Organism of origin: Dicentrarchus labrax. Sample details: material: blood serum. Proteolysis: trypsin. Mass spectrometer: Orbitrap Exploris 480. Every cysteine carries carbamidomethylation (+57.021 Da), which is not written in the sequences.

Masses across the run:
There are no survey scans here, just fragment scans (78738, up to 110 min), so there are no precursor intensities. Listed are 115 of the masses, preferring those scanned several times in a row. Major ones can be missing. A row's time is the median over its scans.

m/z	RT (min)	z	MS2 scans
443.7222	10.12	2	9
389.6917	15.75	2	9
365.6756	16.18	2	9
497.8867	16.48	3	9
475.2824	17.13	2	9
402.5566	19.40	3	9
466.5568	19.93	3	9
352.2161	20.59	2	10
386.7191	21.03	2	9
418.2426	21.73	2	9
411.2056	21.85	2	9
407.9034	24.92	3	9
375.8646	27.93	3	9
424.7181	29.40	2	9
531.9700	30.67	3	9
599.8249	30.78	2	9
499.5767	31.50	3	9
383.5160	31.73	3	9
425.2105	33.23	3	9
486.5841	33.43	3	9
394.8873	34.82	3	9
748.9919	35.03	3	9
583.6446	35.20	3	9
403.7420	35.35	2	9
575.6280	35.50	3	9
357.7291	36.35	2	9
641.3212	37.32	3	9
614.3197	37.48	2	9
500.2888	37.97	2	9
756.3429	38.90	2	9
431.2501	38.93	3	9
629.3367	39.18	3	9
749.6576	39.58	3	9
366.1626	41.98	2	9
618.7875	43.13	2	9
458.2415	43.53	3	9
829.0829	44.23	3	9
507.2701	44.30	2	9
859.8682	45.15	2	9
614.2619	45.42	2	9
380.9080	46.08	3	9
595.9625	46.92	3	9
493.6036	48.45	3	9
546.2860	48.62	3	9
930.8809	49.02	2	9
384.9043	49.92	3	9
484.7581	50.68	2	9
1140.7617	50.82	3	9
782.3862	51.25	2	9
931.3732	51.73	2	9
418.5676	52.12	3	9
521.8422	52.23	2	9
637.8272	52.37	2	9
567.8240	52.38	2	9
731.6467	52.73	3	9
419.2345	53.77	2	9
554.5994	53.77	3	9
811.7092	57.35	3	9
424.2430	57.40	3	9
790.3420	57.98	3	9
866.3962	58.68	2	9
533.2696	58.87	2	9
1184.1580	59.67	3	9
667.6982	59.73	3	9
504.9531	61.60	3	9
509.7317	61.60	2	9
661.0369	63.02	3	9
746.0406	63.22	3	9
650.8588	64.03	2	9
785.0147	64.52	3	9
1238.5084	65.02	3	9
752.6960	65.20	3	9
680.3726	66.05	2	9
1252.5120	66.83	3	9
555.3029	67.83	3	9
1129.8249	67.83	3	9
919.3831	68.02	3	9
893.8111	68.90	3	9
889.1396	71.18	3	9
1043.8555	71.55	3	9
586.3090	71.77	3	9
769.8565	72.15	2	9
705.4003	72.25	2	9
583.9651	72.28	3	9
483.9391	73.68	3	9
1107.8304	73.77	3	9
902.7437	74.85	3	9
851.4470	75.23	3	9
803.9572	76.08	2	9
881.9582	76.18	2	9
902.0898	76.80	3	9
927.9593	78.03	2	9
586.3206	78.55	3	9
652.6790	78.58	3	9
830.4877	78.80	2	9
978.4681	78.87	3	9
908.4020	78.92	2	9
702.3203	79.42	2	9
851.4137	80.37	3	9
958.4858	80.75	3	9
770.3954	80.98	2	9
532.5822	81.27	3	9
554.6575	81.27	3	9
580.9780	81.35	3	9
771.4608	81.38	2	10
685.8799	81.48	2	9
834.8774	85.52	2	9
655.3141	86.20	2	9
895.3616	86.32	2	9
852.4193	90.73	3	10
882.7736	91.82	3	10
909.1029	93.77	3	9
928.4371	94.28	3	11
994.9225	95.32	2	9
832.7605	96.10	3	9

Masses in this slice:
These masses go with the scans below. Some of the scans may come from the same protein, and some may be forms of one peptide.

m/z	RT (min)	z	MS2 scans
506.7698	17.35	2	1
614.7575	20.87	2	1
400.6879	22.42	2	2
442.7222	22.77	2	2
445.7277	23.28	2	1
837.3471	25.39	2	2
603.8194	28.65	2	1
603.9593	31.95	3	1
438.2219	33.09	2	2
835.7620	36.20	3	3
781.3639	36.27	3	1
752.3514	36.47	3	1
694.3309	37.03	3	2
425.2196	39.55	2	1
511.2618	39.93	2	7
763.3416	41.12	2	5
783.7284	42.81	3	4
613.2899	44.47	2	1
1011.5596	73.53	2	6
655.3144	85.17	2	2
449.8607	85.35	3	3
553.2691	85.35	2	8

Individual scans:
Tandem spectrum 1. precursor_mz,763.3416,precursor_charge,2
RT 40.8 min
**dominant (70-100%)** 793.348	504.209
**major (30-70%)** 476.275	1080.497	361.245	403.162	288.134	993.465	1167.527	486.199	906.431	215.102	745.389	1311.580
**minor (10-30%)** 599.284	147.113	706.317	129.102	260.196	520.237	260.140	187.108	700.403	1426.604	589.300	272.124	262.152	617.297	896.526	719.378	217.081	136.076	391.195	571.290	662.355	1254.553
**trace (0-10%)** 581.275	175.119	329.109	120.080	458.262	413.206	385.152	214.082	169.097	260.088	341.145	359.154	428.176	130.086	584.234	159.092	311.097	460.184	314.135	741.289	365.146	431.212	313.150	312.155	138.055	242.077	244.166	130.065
Matched peaks: y1 175.119, y2 262.152, y3 391.195, y4 520.237, y5 706.317, y6 793.348, y7 906.431, y8 993.465, y9 1080.497, y10 1167.527, y11 1254.553, y12 1311.580, y13 1426.604, b2 215.102, b3 272.124, b4 359.154, b4-H2O 341.145, b5-H2O 428.176, a2 187.108, internal ES 217.081, internal DGS-H2O 242.077, internal DGS 260.088, internal SWE-H2O 385.152, internal SWE 403.162, imm W 159.092
Best match: VDGSSSSISWEESR
Confidence: 99%
Alternative assignments: none in contention
Protein: a variant or close relative of Ig-like domain-containing protein (A0A8P4KJK4)

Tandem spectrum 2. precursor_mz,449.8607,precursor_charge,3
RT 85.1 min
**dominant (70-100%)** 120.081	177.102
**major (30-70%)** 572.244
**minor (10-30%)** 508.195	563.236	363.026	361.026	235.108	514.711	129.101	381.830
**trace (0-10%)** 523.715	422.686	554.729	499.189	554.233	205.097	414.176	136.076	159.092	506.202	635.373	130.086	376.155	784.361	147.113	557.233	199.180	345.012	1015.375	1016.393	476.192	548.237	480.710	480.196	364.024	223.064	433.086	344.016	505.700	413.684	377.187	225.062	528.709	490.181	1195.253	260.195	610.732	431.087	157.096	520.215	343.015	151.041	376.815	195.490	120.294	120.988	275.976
Matched peaks: y1 147.113, y7^2+ 480.196, y8^2+ 523.715, y9^2+ 572.244, y9^3+ 381.830, b2 205.097, b9 1015.375, y1-H2O 129.101, y1-NH3 130.086, y8-H2O^2+ 514.711, y9-H2O^2+ 563.236, a2 177.102, imm F 120.081, imm W 159.092
Best match: GFPSDWSLSWK, carrying a calcium ion in place of two protons (+37.947 Da) at an undetermined site
Confidence: 90%
Alternative assignments: none in contention
Protein: Ig-like domain-containing protein (A0A8P4KJK4)

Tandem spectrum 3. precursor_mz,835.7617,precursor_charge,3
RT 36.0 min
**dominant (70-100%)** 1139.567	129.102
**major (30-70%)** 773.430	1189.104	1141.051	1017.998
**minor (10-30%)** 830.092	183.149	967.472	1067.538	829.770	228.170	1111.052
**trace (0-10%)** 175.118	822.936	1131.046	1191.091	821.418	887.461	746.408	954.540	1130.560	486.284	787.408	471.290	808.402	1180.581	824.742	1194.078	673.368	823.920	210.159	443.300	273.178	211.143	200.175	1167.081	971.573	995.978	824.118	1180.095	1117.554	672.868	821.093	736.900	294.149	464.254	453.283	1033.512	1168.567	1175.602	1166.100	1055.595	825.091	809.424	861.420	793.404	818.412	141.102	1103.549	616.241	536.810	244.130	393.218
Matched peaks: y1 175.118, y4^2+ 273.178, y8 971.573, y8^2+ 486.284, y9^2+ 536.810, y12^2+ 672.868, y13^2+ 736.900, y14^2+ 787.408, y15^2+ 822.936, y16^2+ 887.461, y17^2+ 967.472, y18^2+ 1017.998, y19^2+ 1067.538, y20^2+ 1111.052, y21^2+ 1139.567, y22^2+ 1189.104, b2 228.170, b5 471.290, b8 861.420, b10 1033.512, b22^2+ 1166.100, y8-NH3 954.540, y9-NH3 1055.595, y21-H2O^2+ 1130.560, y21-NH3^2+ 1131.046, y22-H2O^2+ 1180.095, y22-NH3^2+ 1180.581, b2-H2O 210.159, b2-NH3 211.143, b5-H2O 453.283, a2 200.175, a5 443.300, precursor-H2O^3+ 829.770, precursor-NH3^3+ 830.092, internal VGS 244.130, y12^2+ isotope 673.368
Best match: KVGSVTCEATQGSQTPLSETLRR
Confidence: 99%
Alternative assignments: none in contention
Protein: Ig-like domain-containing protein (A0A8P4KJK4)

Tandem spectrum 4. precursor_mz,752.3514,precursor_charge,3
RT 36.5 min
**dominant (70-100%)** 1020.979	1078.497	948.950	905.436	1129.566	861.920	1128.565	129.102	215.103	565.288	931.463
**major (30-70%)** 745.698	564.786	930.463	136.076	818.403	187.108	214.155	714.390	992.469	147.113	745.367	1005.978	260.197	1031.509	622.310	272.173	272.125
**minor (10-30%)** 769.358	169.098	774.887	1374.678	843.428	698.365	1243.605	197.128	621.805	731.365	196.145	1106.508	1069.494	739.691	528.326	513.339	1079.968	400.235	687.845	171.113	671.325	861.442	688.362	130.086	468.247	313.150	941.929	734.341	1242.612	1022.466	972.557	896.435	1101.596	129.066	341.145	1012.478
Matched peaks: y1 147.113, y2 260.197, y5 513.339, y9 972.557, y10 1101.596, y13^2+ 731.365, y14^2+ 774.887, y15^2+ 818.403, y16^2+ 861.920, y17^2+ 905.436, y18^2+ 948.950, y19^2+ 992.469, y20^2+ 1020.979, y21^2+ 1078.497, b2 215.103, b3 272.125, y1-H2O 129.102, y1-NH3 130.086, y17-H2O^2+ 896.435, y21-H2O^2+ 1069.494, b4-H2O 341.145, a2 187.108
Best match: VDGSSSSSSSSWEQ(deam)SRSPGVLK
Confidence: 95%
Alternative assignments: none in contention
Protein: a variant or close relative of Ig-like domain-containing protein (A0A8P4KJK4)

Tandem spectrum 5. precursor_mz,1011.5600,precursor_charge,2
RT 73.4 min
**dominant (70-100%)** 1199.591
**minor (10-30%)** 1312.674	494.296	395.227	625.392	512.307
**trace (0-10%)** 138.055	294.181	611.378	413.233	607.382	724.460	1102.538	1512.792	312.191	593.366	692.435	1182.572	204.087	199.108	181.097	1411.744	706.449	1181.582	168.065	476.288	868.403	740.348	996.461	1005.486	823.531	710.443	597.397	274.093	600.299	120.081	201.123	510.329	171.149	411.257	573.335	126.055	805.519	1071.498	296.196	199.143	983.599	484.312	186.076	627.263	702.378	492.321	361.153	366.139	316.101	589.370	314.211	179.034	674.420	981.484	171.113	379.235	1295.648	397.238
Matched peaks: y5 573.335, y6 702.378, y9 1005.486, y10 1102.538, y11 1199.591, y11^2+ 600.299, y12 1312.674, y13 1411.744, y14 1512.792, b2 199.143, b3 296.196, b5 510.329, b6 611.378, b7 710.443, b8 823.531, y11-H2O 1181.582, y11-NH3 1182.572, y12-NH3 1295.648, b4-H2O 379.235, b5-H2O 492.321, b6-H2O 593.366, b7-H2O 692.435, b8-H2O 805.519, a2 171.149, internal PT-CO 171.113, internal PT-H2O 181.097, internal PT 199.108, internal TV 201.123, internal PTL-H2O 294.181, internal PTL 312.191, internal LPPS 395.227, internal VPTL 411.257, internal PTLTV 512.307, internal PTLTVL 625.392, internal PPSSEE 627.263
Best match: VVPTLTVLPPSSEELQQGK
Confidence: 99%
Alternative assignments: none in contention
Protein: Ig-like domain-containing protein (A0A8P4KJK4)

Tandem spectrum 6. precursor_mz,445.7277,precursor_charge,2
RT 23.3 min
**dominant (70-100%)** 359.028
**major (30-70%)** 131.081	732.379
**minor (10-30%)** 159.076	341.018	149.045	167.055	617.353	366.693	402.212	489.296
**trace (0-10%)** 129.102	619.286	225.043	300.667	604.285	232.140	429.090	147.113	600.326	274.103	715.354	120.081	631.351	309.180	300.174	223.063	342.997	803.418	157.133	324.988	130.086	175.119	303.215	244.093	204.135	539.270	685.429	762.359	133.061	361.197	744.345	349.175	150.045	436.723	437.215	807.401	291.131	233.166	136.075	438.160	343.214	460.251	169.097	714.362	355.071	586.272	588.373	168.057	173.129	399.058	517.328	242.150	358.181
Matched peaks: y1 147.113, y2 303.215, y3 489.296, y4 617.353, y4^2+ 309.180, y5 732.379, y5^2+ 366.693, y6 803.418, y6^2+ 402.212, b2 159.076, b3 274.103, b6 744.345, y1-H2O 129.102, y1-NH3 130.086, y4-NH3 600.326, y4-NH3^2+ 300.667, y5-H2O 714.362, y5-NH3 715.354, y5-NH3^2+ 358.181, a2 131.081, precursor-H2O^2+ 436.723, precursor-NH3^2+ 437.215, internal DQ 244.093, internal DQWR 586.272
Best match: SADQWRK
Confidence: 99%
Alternative assignments: none in contention
Protein: a variant or close relative of Ig-like domain-containing protein (A0A8P4KJK4)

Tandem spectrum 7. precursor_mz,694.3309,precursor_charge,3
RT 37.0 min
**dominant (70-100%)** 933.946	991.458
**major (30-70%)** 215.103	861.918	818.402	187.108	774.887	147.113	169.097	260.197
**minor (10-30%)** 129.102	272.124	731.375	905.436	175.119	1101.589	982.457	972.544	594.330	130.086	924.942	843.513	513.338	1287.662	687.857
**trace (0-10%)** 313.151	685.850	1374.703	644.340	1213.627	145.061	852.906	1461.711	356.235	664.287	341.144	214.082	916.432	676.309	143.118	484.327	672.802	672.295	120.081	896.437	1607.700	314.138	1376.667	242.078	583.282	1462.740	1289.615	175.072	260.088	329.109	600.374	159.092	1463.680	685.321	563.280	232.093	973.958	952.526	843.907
Matched peaks: y1 147.113, y2 260.197, y5 513.338, y6 600.374, y8 843.513, y9 972.544, y10 1101.589, y11 1287.662, y11^2+ 644.340, y12 1374.703, y12^2+ 687.857, y13^2+ 731.375, y14^2+ 774.887, y15^2+ 818.402, y16^2+ 861.918, y17^2+ 905.436, y18^2+ 933.946, y19^2+ 991.458, b2 215.103, b3 272.124, y1-H2O 129.102, y1-NH3 130.086, y16-H2O^2+ 852.906, y17-H2O^2+ 896.437, y18-H2O^2+ 924.942, y19-H2O^2+ 982.457, b4-H2O 341.144, a2 187.108, internal GS 145.061, internal SS 175.072, internal GSS-H2O 214.082, internal GSS 232.093, internal DGS-H2O 242.078, internal DGS 260.088, imm W 159.092
Best match: VDGSSSSSSWEESRSPGVLK
Confidence: 99%
Alternative assignments: none in contention
Protein: Ig-like domain-containing protein (A0A8P4KJK4)

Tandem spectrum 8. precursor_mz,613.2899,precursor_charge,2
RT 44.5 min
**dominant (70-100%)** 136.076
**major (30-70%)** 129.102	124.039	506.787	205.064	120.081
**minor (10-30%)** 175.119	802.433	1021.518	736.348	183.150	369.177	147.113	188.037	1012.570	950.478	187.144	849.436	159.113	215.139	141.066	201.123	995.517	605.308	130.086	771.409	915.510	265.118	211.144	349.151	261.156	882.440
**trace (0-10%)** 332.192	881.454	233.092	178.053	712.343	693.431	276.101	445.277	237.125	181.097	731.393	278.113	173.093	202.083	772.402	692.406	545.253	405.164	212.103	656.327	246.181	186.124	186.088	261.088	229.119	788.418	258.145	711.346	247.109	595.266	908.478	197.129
Matched peaks: y1 147.113, y2 261.156, y3 332.192, y4 445.277, y5 605.308, y6 736.348, y7 849.436, y8 950.478, y9 1021.518, b2 205.064, b3 276.101, y1-H2O 129.102, y1-NH3 130.086, b2-CH4SO 141.066, b3-CH4SO 212.103, internal LMC 405.164
Best match: GM(ox)ATLMCLANK
Confidence: 99%
Alternative assignments: none in contention
Protein: a variant or close relative of Ig-like domain-containing protein (A0A8P4KJK4)

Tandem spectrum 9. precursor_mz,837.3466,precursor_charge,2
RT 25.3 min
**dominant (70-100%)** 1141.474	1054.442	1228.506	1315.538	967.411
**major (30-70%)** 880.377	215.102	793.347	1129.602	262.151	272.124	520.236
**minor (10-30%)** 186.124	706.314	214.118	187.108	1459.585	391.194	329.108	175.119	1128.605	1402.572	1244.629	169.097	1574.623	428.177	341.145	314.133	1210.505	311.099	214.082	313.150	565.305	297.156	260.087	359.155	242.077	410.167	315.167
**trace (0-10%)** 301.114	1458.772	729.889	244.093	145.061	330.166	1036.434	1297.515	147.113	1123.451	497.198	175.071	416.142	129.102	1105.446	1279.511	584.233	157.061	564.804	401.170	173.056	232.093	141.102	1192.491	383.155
Compared with scan 4, the neutral mass is about 581.35 Da lighter. Recurring here: scan 4's b2 and b3. Moved by the same mass: that scan's y9 to 391.194 (y3 here), y10 to 520.236 (y4 here).
Matched peaks: y1 175.119, y2 262.151, y3 391.194, y4 520.236, y5 706.314, y6 793.347, y7 880.377, y8 967.411, y9 1054.442, y10 1141.474, y11 1228.506, y12 1315.538, y13 1402.572, y14 1459.585, y15 1574.623, b2 215.102, b3 272.124, b4 359.155, y9-H2O 1036.434, y11-H2O 1210.505, b4-H2O 341.145, b5-H2O 428.177, a2 187.108, internal GS 145.061, internal SS-H2O 157.061, internal DG 173.056, internal SS 175.071, internal GSS-H2O 214.082, internal GSS 232.093, internal DGS-H2O 242.077, internal DGS 260.087
Best match: VDGSSSSSSSSWEQ(deam)SR
Confidence: 99%
Alternative assignments: none in contention
Protein: a variant or close relative of Ig-like domain-containing protein (A0A8P4KJK4)

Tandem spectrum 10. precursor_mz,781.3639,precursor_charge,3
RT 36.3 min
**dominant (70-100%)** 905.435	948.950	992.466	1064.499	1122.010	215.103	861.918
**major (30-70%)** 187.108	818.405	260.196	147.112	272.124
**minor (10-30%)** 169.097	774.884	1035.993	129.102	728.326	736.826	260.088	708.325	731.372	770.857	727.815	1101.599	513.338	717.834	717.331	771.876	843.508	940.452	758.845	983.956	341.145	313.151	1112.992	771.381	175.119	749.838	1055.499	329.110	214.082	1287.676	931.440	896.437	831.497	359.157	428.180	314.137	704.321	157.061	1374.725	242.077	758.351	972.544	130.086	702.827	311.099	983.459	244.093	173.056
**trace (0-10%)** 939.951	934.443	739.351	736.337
Matched peaks: y1 147.112, y2 260.196, y5 513.338, y8 843.508, y9 972.544, y10 1101.599, y11 1287.676, y13^2+ 731.372, y14^2+ 774.884, y15^2+ 818.405, y16^2+ 861.918, y17^2+ 905.435, y18^2+ 948.950, y19^2+ 992.466, y20^2+ 1035.993, y21^2+ 1064.499, y22^2+ 1122.010, b2 215.103, b3 272.124, b4 359.157, y1-H2O 129.102, y1-NH3 130.086, y17-H2O^2+ 896.437, y18-H2O^2+ 939.951, y18-NH3^2+ 940.452, y19-H2O^2+ 983.459, y19-NH3^2+ 983.956, y21-H2O^2+ 1055.499, y22-H2O^2+ 1112.992, b4-H2O 341.145, b5-H2O 428.180, a2 187.108, internal DG 173.056, internal DGS-H2O 242.077, internal DGS 260.088
Best match: VDGSSSSSSSSSWEQ(deam)SRSPGVLK
Confidence: 99%
Alternative assignments: none in contention
Protein: a variant or close relative of Ig-like domain-containing protein (A0A8P4KJK4)

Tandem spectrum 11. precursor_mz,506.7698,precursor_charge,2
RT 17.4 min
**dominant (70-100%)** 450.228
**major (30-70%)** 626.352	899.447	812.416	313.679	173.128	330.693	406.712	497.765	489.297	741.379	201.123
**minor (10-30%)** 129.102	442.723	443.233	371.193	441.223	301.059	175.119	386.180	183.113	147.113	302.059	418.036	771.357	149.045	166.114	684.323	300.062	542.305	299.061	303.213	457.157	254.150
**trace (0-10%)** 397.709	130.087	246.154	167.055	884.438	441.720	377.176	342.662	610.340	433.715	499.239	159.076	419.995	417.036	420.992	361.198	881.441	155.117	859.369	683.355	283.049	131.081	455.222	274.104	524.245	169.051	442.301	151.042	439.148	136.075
Matched peaks: y1 147.113, y2 303.213, y3 489.297, y4 626.352, y4^2+ 313.679, y5 741.379, y5^2+ 371.193, y6 812.416, y6^2+ 406.712, y7 899.447, y7^2+ 450.228, b2 201.123, b5 524.245, b7^2+ 433.715, y1-H2O 129.102, y1-NH3 130.087, y6-H2O^2+ 397.709, y7-H2O 881.441, y7-H2O^2+ 441.223, b2-H2O 183.113, b3-H2O 254.150, a2 173.128, precursor-H2O^2+ 497.765, internal SA-CO 131.081, internal SA 159.076, internal SAD 274.104
Best match: LSADHWRK
Confidence: 99%
Alternative assignments: none in contention
Protein: Ig-like domain-containing protein (A0A8P4KJK4)

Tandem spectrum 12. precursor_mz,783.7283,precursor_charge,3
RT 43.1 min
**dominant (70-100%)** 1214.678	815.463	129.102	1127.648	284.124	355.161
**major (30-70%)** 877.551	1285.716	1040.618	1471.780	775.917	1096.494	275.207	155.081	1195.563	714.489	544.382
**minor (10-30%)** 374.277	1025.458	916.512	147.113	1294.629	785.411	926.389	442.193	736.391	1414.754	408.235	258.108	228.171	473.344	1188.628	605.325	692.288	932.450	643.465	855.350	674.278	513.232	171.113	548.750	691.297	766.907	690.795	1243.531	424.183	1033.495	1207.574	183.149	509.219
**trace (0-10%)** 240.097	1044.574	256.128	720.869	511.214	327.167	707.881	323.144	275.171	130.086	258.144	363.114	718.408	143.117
Against scan 3, the neutral mass is about 156.10 Da lighter. The peaks in common include that scan's b2 and b10. Shifted by that mass, divided by the ion's charge: scan 3's y8 to 815.463 (y7 here), y8^2+ to 408.235 (y7^2+ here).
Matched peaks: y5 605.325, y6 718.408, y7 815.463, y7^2+ 408.235, y8 916.512, y9 1044.574, y11 1188.628, b2 228.171, b9 932.450, b10 1033.495
Best match: KVGSVTCEATQGSQTPLSETLR
Confidence: 90%
Alternative assignments: none in contention
Protein: Ig-like domain-containing protein (A0A8P4KJK4)

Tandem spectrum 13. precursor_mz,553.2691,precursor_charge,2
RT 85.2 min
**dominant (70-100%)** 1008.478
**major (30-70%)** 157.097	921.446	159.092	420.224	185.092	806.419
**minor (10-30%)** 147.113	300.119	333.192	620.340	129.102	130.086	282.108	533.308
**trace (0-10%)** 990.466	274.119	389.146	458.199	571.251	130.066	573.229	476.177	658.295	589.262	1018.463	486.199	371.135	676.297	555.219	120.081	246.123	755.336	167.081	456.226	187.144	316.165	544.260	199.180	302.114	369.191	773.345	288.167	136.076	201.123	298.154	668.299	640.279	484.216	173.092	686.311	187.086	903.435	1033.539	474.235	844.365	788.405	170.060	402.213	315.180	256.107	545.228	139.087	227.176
Matched peaks: y1 147.113, y2 333.192, y3 420.224, y4 533.308, y5 620.340, y6 806.419, y7 921.446, y8 1008.478, b2 185.092, b3 300.119, b4 486.199, b5 573.229, b6 686.311, b7 773.345, y1-H2O 129.102, y1-NH3 130.086, y2-H2O 315.180, y2-NH3 316.165, y3-H2O 402.213, y6-H2O 788.405, y7-H2O 903.435, y8-H2O 990.466, b2-H2O 167.081, b3-H2O 282.108, b5-H2O 555.219, b6-H2O 668.299, b7-H2O 755.336, a2 157.097, a4 458.199, precursor-H2O^2+ 544.260, internal SL 201.123, internal WS-CO 246.123, internal WS-H2O 256.107, internal WS 274.119, internal DW 302.114, internal SDW-H2O 371.135, internal SDW 389.146, internal WSLS 474.235, internal SDWS 476.177, imm W 159.092
Best match: PSDWSLSWK
Confidence: 99%
Alternative assignments: none in contention
Protein: Ig-like domain-containing protein (A0A8P4KJK4)

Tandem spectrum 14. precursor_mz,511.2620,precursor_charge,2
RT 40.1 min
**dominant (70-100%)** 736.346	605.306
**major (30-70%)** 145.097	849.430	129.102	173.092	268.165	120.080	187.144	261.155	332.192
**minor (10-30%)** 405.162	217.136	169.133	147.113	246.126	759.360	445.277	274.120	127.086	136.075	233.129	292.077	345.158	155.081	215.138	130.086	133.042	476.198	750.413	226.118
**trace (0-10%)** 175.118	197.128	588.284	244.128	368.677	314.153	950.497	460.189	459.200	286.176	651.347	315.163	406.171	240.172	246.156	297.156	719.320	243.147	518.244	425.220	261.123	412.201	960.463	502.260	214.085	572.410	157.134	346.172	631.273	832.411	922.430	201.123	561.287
Against scan 8, this peptide measures about 204.06 Da lighter. The peaks in common include that scan's y1, y2, y3, y4, y5, y6 and y7.
Matched peaks: y1 147.113, y2 261.155, y3 332.192, y4 445.277, y5 605.306, y6 736.346, y6^2+ 368.677, y7 849.430, y7^2+ 425.220, b2 173.092, b3 286.176, y1-H2O 129.102, y1-NH3 130.086, y2-H2O 243.147, y2-NH3 244.128, y3-NH3 315.163, y5-NH3 588.284, y6-NH3 719.320, y7-NH3 832.411, b2-H2O 155.081, b3-H2O 268.165, a2 145.097, precursor-H2O^2+ 502.260, internal TL-CO 187.144, internal TL-H2O 197.128, internal TL 215.138, internal CL-CO 246.126, internal CL 274.120, internal MC 292.077, internal CLA 345.158, internal LMC 405.162, internal CLAN 459.200, internal MCLA 476.198, internal LMCL 518.244, imm C(cam) 133.042
Best match: ATLMCLANK
Confidence: 99%
Alternative assignments: none in contention
Protein: Ig-like domain-containing protein (A0A8P4KJK4)

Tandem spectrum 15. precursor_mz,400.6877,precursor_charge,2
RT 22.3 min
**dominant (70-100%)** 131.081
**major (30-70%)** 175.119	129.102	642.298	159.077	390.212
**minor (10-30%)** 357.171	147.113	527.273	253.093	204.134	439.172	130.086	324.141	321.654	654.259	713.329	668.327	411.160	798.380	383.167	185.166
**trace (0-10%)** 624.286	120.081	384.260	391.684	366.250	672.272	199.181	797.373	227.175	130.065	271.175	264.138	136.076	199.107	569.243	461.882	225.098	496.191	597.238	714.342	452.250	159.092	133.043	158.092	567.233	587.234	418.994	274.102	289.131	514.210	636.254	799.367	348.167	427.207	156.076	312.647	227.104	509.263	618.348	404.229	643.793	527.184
Matched peaks: y1 147.113, y2 204.134, y3 390.212, y4 527.273, y4^2+ 264.138, y5 642.298, y5^2+ 321.654, y6 713.329, y6^2+ 357.171, b2 159.077, b3 274.102, b4 411.160, b5 597.238, b6 654.259, y1-H2O 129.102, y1-NH3 130.086, y4-H2O 509.263, y5-H2O 624.286, y5-H2O^2+ 312.647, y6-H2O^2+ 348.167, b6-H2O 636.254, a2 131.081, a4 383.167, a5 569.243, precursor-H2O^2+ 391.684, internal DH-CO 225.098, internal DH 253.093, internal DHW 439.172, internal DHWG 496.191, imm W 159.092
Best match: SADHWGK
Confidence: 99%
Alternative assignments: none in contention
Protein: a variant or close relative of Ig-like domain-containing protein (A0A8P4KJK4)

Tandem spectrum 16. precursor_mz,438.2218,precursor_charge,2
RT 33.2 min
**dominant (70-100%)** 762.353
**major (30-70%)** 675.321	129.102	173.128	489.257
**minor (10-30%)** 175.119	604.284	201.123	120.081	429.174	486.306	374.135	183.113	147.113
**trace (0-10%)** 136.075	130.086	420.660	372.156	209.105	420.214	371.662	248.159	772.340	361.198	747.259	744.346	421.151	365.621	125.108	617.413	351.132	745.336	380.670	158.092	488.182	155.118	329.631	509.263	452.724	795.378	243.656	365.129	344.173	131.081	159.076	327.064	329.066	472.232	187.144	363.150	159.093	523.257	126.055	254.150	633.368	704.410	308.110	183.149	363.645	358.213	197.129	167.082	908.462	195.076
Matched peaks: y1 175.119, y2 361.198, y3 489.257, y4 604.284, y5 675.321, y6 762.353, b2 201.123, y1-NH3 158.092, y2-NH3 344.173, y3-NH3 472.232, y6-H2O 744.346, b2-H2O 183.113, b3-H2O 254.150, a2 173.128, internal SA-CO 131.081, internal SA 159.076, imm W 159.093
Best match: LSADQWR
Confidence: 80%
Alternative assignments: ISADQWR, 20%
Mass alone cannot separate the I and L versions.
Protein: a variant or close relative of Ig-like domain-containing protein (A0A8P4KJK4)

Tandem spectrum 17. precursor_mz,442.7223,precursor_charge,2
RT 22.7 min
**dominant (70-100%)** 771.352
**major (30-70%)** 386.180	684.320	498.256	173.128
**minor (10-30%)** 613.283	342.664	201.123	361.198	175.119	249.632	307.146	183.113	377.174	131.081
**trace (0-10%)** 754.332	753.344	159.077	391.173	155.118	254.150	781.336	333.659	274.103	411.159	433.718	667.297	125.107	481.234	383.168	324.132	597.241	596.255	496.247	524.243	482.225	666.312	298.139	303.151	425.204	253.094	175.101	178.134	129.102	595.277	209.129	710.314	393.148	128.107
Compared with scan 11, the neutral mass is about 128.09 Da lighter. The peaks in common include that scan's b2 and b5. Shifted by that mass, divided by the ion's charge: scan 11's y2 to 175.119 (y1 here), y3 to 361.198 (y2 here), y4 to 498.256 (y3 here), y5 to 613.283 (y4 here), y5^2+ to 307.146 (y4^2+ here).
Matched peaks: y1 175.119, y2 361.198, y3 498.256, y4 613.283, y4^2+ 307.146, y5 684.320, y5^2+ 342.664, y6 771.352, y6^2+ 386.180, b2 201.123, b5 524.243, y3-NH3 481.234, y4-H2O 595.277, y4-NH3 596.255, y4-H2O^2+ 298.139, y5-H2O 666.312, y5-NH3 667.297, y5-H2O^2+ 333.659, y6-H2O 753.344, y6-NH3 754.332, y6-H2O^2+ 377.174, b2-H2O 183.113, b3-H2O 254.150, a2 173.128, a5 496.247, precursor-H2O^2+ 433.718, internal SA-CO 131.081, internal SA 159.077, internal DH 253.094, internal SAD 274.103, internal ADH 324.132, internal SADH 411.159
Best match: LSADHWR
Confidence: 99%
Alternative assignments: none in contention
Protein: Ig-like domain-containing protein (A0A8P4KJK4)

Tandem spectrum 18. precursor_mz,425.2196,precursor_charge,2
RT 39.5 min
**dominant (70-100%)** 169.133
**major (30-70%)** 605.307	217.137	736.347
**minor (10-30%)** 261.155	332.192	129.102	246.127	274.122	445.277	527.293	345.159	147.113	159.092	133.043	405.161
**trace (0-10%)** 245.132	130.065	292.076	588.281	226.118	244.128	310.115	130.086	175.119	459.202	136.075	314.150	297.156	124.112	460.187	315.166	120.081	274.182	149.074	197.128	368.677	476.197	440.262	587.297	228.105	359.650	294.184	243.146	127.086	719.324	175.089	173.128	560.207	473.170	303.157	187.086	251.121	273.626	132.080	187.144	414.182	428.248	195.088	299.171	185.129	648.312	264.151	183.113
Against scan 14, the neutral mass is about 172.08 Da lighter. The peaks in common include scan 14's y1, y2, y3, y4, y5, y6 and y6^2+.
Matched peaks: y1 147.113, y2 261.155, y3 332.192, y4 445.277, y5 605.307, y5^2+ 303.157, y6 736.347, y6^2+ 368.677, b2 245.132, b3 405.161, y1-H2O 129.102, y1-NH3 130.086, y2-H2O 243.146, y2-NH3 244.128, y3-NH3 315.166, y4-NH3 428.248, y5-NH3 588.281, y6-NH3 719.324, a2 217.137, internal LA 185.129, internal CL-CO 246.127, internal CL 274.122, internal MC 292.076, internal LAN 299.171, internal CLA 345.159, internal CLAN 459.202, internal MCLA 476.197, imm C(cam) 133.043
Best match: LMCLANK
Confidence: 99%
Alternative assignments: none in contention
Protein: Ig-like domain-containing protein (A0A8P4KJK4)

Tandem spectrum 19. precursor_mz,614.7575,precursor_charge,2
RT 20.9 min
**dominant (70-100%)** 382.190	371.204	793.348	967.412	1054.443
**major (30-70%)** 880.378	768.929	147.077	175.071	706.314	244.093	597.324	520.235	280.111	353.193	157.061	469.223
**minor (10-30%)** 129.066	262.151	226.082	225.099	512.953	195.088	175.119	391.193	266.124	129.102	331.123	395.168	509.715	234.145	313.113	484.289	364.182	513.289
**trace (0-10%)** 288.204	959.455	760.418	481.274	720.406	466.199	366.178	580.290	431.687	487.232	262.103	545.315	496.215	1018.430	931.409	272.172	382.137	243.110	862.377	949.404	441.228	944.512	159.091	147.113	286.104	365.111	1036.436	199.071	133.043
Matched peaks: y1 175.119, y2 262.151, y3 391.193, y4 520.235, y5 706.314, y6 793.348, y7 880.378, y8 967.412, y9 1054.443, b2 175.071, b3 262.103, y7-H2O 862.377, y7-H2O^2+ 431.687, y8-H2O 949.404, y9-H2O 1036.436, b2-H2O 157.061, b3-H2O 244.093, b4-H2O 331.123, a2 147.077, imm W 159.091
Best match: SSSSSSWEESR
Confidence: 99%
Alternative assignments: none in contention
Protein: Ig-like domain-containing protein (A0A8P4KJK4)

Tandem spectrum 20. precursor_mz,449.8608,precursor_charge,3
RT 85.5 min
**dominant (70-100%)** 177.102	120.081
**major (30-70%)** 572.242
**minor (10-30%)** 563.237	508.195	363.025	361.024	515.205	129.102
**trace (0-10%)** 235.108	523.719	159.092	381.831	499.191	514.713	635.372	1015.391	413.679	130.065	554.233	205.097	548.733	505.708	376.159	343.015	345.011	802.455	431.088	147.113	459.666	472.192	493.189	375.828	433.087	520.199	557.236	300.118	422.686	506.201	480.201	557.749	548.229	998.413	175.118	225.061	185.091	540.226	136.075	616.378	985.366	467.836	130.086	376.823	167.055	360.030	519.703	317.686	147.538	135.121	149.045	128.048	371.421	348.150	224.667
Same precursor as scan 2 and at about the same time. The peaks in common include scan 2's b2, b9, y1, y7^2+, y8^2+, y9^2+ and y9^3+.
Matched peaks: y1 147.113, y7^2+ 480.201, y8^2+ 523.719, y9^2+ 572.242, y9^3+ 381.831, b2 205.097, b9 1015.391, y1-H2O 129.102, y1-NH3 130.086, y8-H2O^2+ 514.713, y8-NH3^2+ 515.205, y9-H2O^2+ 563.237, a2 177.102, internal PS 185.091, imm F 120.081, imm W 159.092
Best match: GFPSDWSLSWK + a calcium ion in place of two protons (+37.947 Da) (site open)
Confidence: 90%
Alternative assignments: none in contention
Protein: Ig-like domain-containing protein (A0A8P4KJK4)

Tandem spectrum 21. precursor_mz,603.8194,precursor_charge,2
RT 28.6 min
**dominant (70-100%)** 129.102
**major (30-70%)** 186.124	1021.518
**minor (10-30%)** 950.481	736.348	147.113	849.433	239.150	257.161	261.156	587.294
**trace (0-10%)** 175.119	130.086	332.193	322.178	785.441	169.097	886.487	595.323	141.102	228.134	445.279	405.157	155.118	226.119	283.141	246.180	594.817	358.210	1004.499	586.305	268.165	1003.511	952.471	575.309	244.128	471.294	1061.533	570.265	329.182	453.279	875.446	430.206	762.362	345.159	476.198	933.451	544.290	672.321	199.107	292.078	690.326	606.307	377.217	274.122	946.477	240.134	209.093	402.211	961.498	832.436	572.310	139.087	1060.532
Relative to scan 14, this peptide measures about 185.11 Da heavier. The peaks in common include scan 14's y1, y2, y3, y4, y6 and y7. Moved by the same mass: that scan's b2 to 358.210 (b4 here), b3 to 471.294 (b5 here).
Matched peaks: y1 147.113, y2 261.156, y3 332.193, y4 445.279, y6 736.348, y7 849.433, y8 950.481, y9 1021.518, y10^2+ 575.309, b2 186.124, b3 257.161, b4 358.210, b5 471.294, b7 762.362, b8 875.446, b9 946.477, b10 1060.532, y1-H2O 129.102, y1-NH3 130.086, y2-NH3 244.128, y8-NH3 933.451, y9-H2O 1003.511, y9-NH3 1004.499, b2-NH3 169.097, b3-H2O 239.150, b3-NH3 240.134, b5-H2O 453.279, precursor-H2O^2+ 594.817, internal CL 274.122, internal MC 292.078, internal CLA 345.159, internal MCLA 476.198
Best match: GKATLMCLANK
Confidence: 99%
Alternative assignments: none in contention
Protein: Ig-like domain-containing protein (A0A8P4KJK4)

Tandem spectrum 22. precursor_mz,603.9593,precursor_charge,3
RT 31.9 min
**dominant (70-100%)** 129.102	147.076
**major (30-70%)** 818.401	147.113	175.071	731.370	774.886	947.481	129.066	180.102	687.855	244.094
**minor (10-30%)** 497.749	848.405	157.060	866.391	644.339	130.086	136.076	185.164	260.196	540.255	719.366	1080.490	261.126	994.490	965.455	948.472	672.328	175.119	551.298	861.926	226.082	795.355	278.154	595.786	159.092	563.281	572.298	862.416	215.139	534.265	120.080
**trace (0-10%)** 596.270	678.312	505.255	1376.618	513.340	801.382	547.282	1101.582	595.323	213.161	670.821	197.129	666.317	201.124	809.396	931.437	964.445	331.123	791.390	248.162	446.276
Against scan 7, this peptide measures about 271.11 Da lighter. Recurring here: scan 7's y2, y5, y10, y11^2+, y12^2+, y13^2+, y14^2+ and y15^2+.
Matched peaks: y1 147.113, y2 260.196, y5 513.340, y10 1101.582, y10^2+ 551.298, y11^2+ 644.339, y12^2+ 687.855, y13^2+ 731.370, y14^2+ 774.886, y15^2+ 818.401, b2 175.071, y1-H2O 129.102, y1-NH3 130.086, y15-H2O^2+ 809.396, b2-H2O 157.060, b3-H2O 244.094, b4-H2O 331.123, a2 147.076, internal VL-CO 185.164, internal VL 213.161, imm W 159.092
Best match: SSSSSSWEESRSPGVLK
Confidence: 99%
Alternative assignments: none in contention
Protein: Ig-like domain-containing protein (A0A8P4KJK4)

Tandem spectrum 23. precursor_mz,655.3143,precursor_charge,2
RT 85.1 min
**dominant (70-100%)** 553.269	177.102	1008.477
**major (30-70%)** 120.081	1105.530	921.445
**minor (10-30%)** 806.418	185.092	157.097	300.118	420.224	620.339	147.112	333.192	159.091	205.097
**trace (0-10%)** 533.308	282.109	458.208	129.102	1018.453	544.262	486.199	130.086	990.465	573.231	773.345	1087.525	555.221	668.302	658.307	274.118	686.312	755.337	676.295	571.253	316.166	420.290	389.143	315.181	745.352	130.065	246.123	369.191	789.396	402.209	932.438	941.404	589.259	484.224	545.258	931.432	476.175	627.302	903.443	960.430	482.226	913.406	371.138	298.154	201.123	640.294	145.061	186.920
Relative to scan 2, this peptide measures about 37.95 Da lighter. The peaks in common include scan 2's b2 and y1. Shifted by that mass, divided by the ion's charge: that scan's y9^2+ to 553.269.
Matched peaks: y1 147.112, y2 333.192, y3 420.224, y4 533.308, y5 620.339, y6 806.418, y7 921.445, y8 1008.477, y9 1105.530, y9^2+ 553.269, b2 205.097, y1-H2O 129.102, y1-NH3 130.086, y2-H2O 315.181, y2-NH3 316.166, y3-H2O 402.209, y6-NH3 789.396, y7-H2O 903.443, y8-H2O 990.465, y9-H2O 1087.525, y9-H2O^2+ 544.262, b5-H2O 486.199, a2 177.102, internal PS-CO 157.097, internal PS 185.092, internal SL 201.123, internal WS-CO 246.123, internal WS 274.118, internal PSD-H2O 282.109, internal PSD 300.118, internal SDW 389.143, internal SDWS 476.175, internal PSDWS 573.231, internal PSDWSL 686.312, imm F 120.081, imm W 159.091
Best match: GFPSDWSLSWK
Confidence: 99%
Alternative assignments: none in contention
Protein: Ig-like domain-containing protein (A0A8P4KJK4)

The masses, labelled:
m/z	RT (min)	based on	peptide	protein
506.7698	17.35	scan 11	LSADHWRK	Ig-like domain-containing protein (A0A8P4KJK4)
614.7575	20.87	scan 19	SSSSSSWEESR	Ig-like domain-containing protein (A0A8P4KJK4)
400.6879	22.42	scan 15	SADHWGK	a variant or close relative of Ig-like domain-containing protein (A0A8P4KJK4)
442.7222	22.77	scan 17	LSADHWR	Ig-like domain-containing protein (A0A8P4KJK4)
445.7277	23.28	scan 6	SADQWRK	a variant or close relative of Ig-like domain-containing protein (A0A8P4KJK4)
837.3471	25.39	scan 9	VDGSSSSSSSSWEQ(deam)SR	a variant or close relative of Ig-like domain-containing protein (A0A8P4KJK4)
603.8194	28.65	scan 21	GKATLMCLANK	Ig-like domain-containing protein (A0A8P4KJK4)
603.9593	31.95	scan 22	SSSSSSWEESRSPGVLK	Ig-like domain-containing protein (A0A8P4KJK4)
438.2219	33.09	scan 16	LSADQWR (I or L uncertain)	a variant or close relative of Ig-like domain-containing protein (A0A8P4KJK4)
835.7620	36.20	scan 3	KVGSVTCEATQGSQTPLSETLRR	Ig-like domain-containing protein (A0A8P4KJK4)
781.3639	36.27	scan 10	VDGSSSSSSSSSWEQ(deam)SRSPGVLK	a variant or close relative of Ig-like domain-containing protein (A0A8P4KJK4)
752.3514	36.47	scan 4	VDGSSSSSSSSWEQ(deam)SRSPGVLK	a variant or close relative of Ig-like domain-containing protein (A0A8P4KJK4)
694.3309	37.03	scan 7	VDGSSSSSSWEESRSPGVLK	Ig-like domain-containing protein (A0A8P4KJK4)
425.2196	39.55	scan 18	LMCLANK	Ig-like domain-containing protein (A0A8P4KJK4)
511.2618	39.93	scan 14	ATLMCLANK	Ig-like domain-containing protein (A0A8P4KJK4)
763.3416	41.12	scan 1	VDGSSSSISWEESR	a variant or close relative of Ig-like domain-containing protein (A0A8P4KJK4)
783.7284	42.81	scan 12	KVGSVTCEATQGSQTPLSETLR	Ig-like domain-containing protein (A0A8P4KJK4)
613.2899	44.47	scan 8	GM(ox)ATLMCLANK	a variant or close relative of Ig-like domain-containing protein (A0A8P4KJK4)
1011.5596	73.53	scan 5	VVPTLTVLPPSSEELQQGK	Ig-like domain-containing protein (A0A8P4KJK4)
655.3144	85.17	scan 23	GFPSDWSLSWK	Ig-like domain-containing protein (A0A8P4KJK4)
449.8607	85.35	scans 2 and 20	GFPSDWSLSWK and a calcium ion in place of two protons (+37.947 Da), position not fixed by the fragments	Ig-like domain-containing protein (A0A8P4KJK4)
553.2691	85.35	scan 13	PSDWSLSWK	Ig-like domain-containing protein (A0A8P4KJK4)

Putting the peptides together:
- Scans 1, 2, 3, 4, 5, 6, 7, 8, 9, 10, 11, 12, 13, 14, 15, 16, 17, 18, 19, 20, 21, 22 and 23: 21 peptides of Ig-like domain-containing protein (A0A8P4KJK4) or of its close relatives.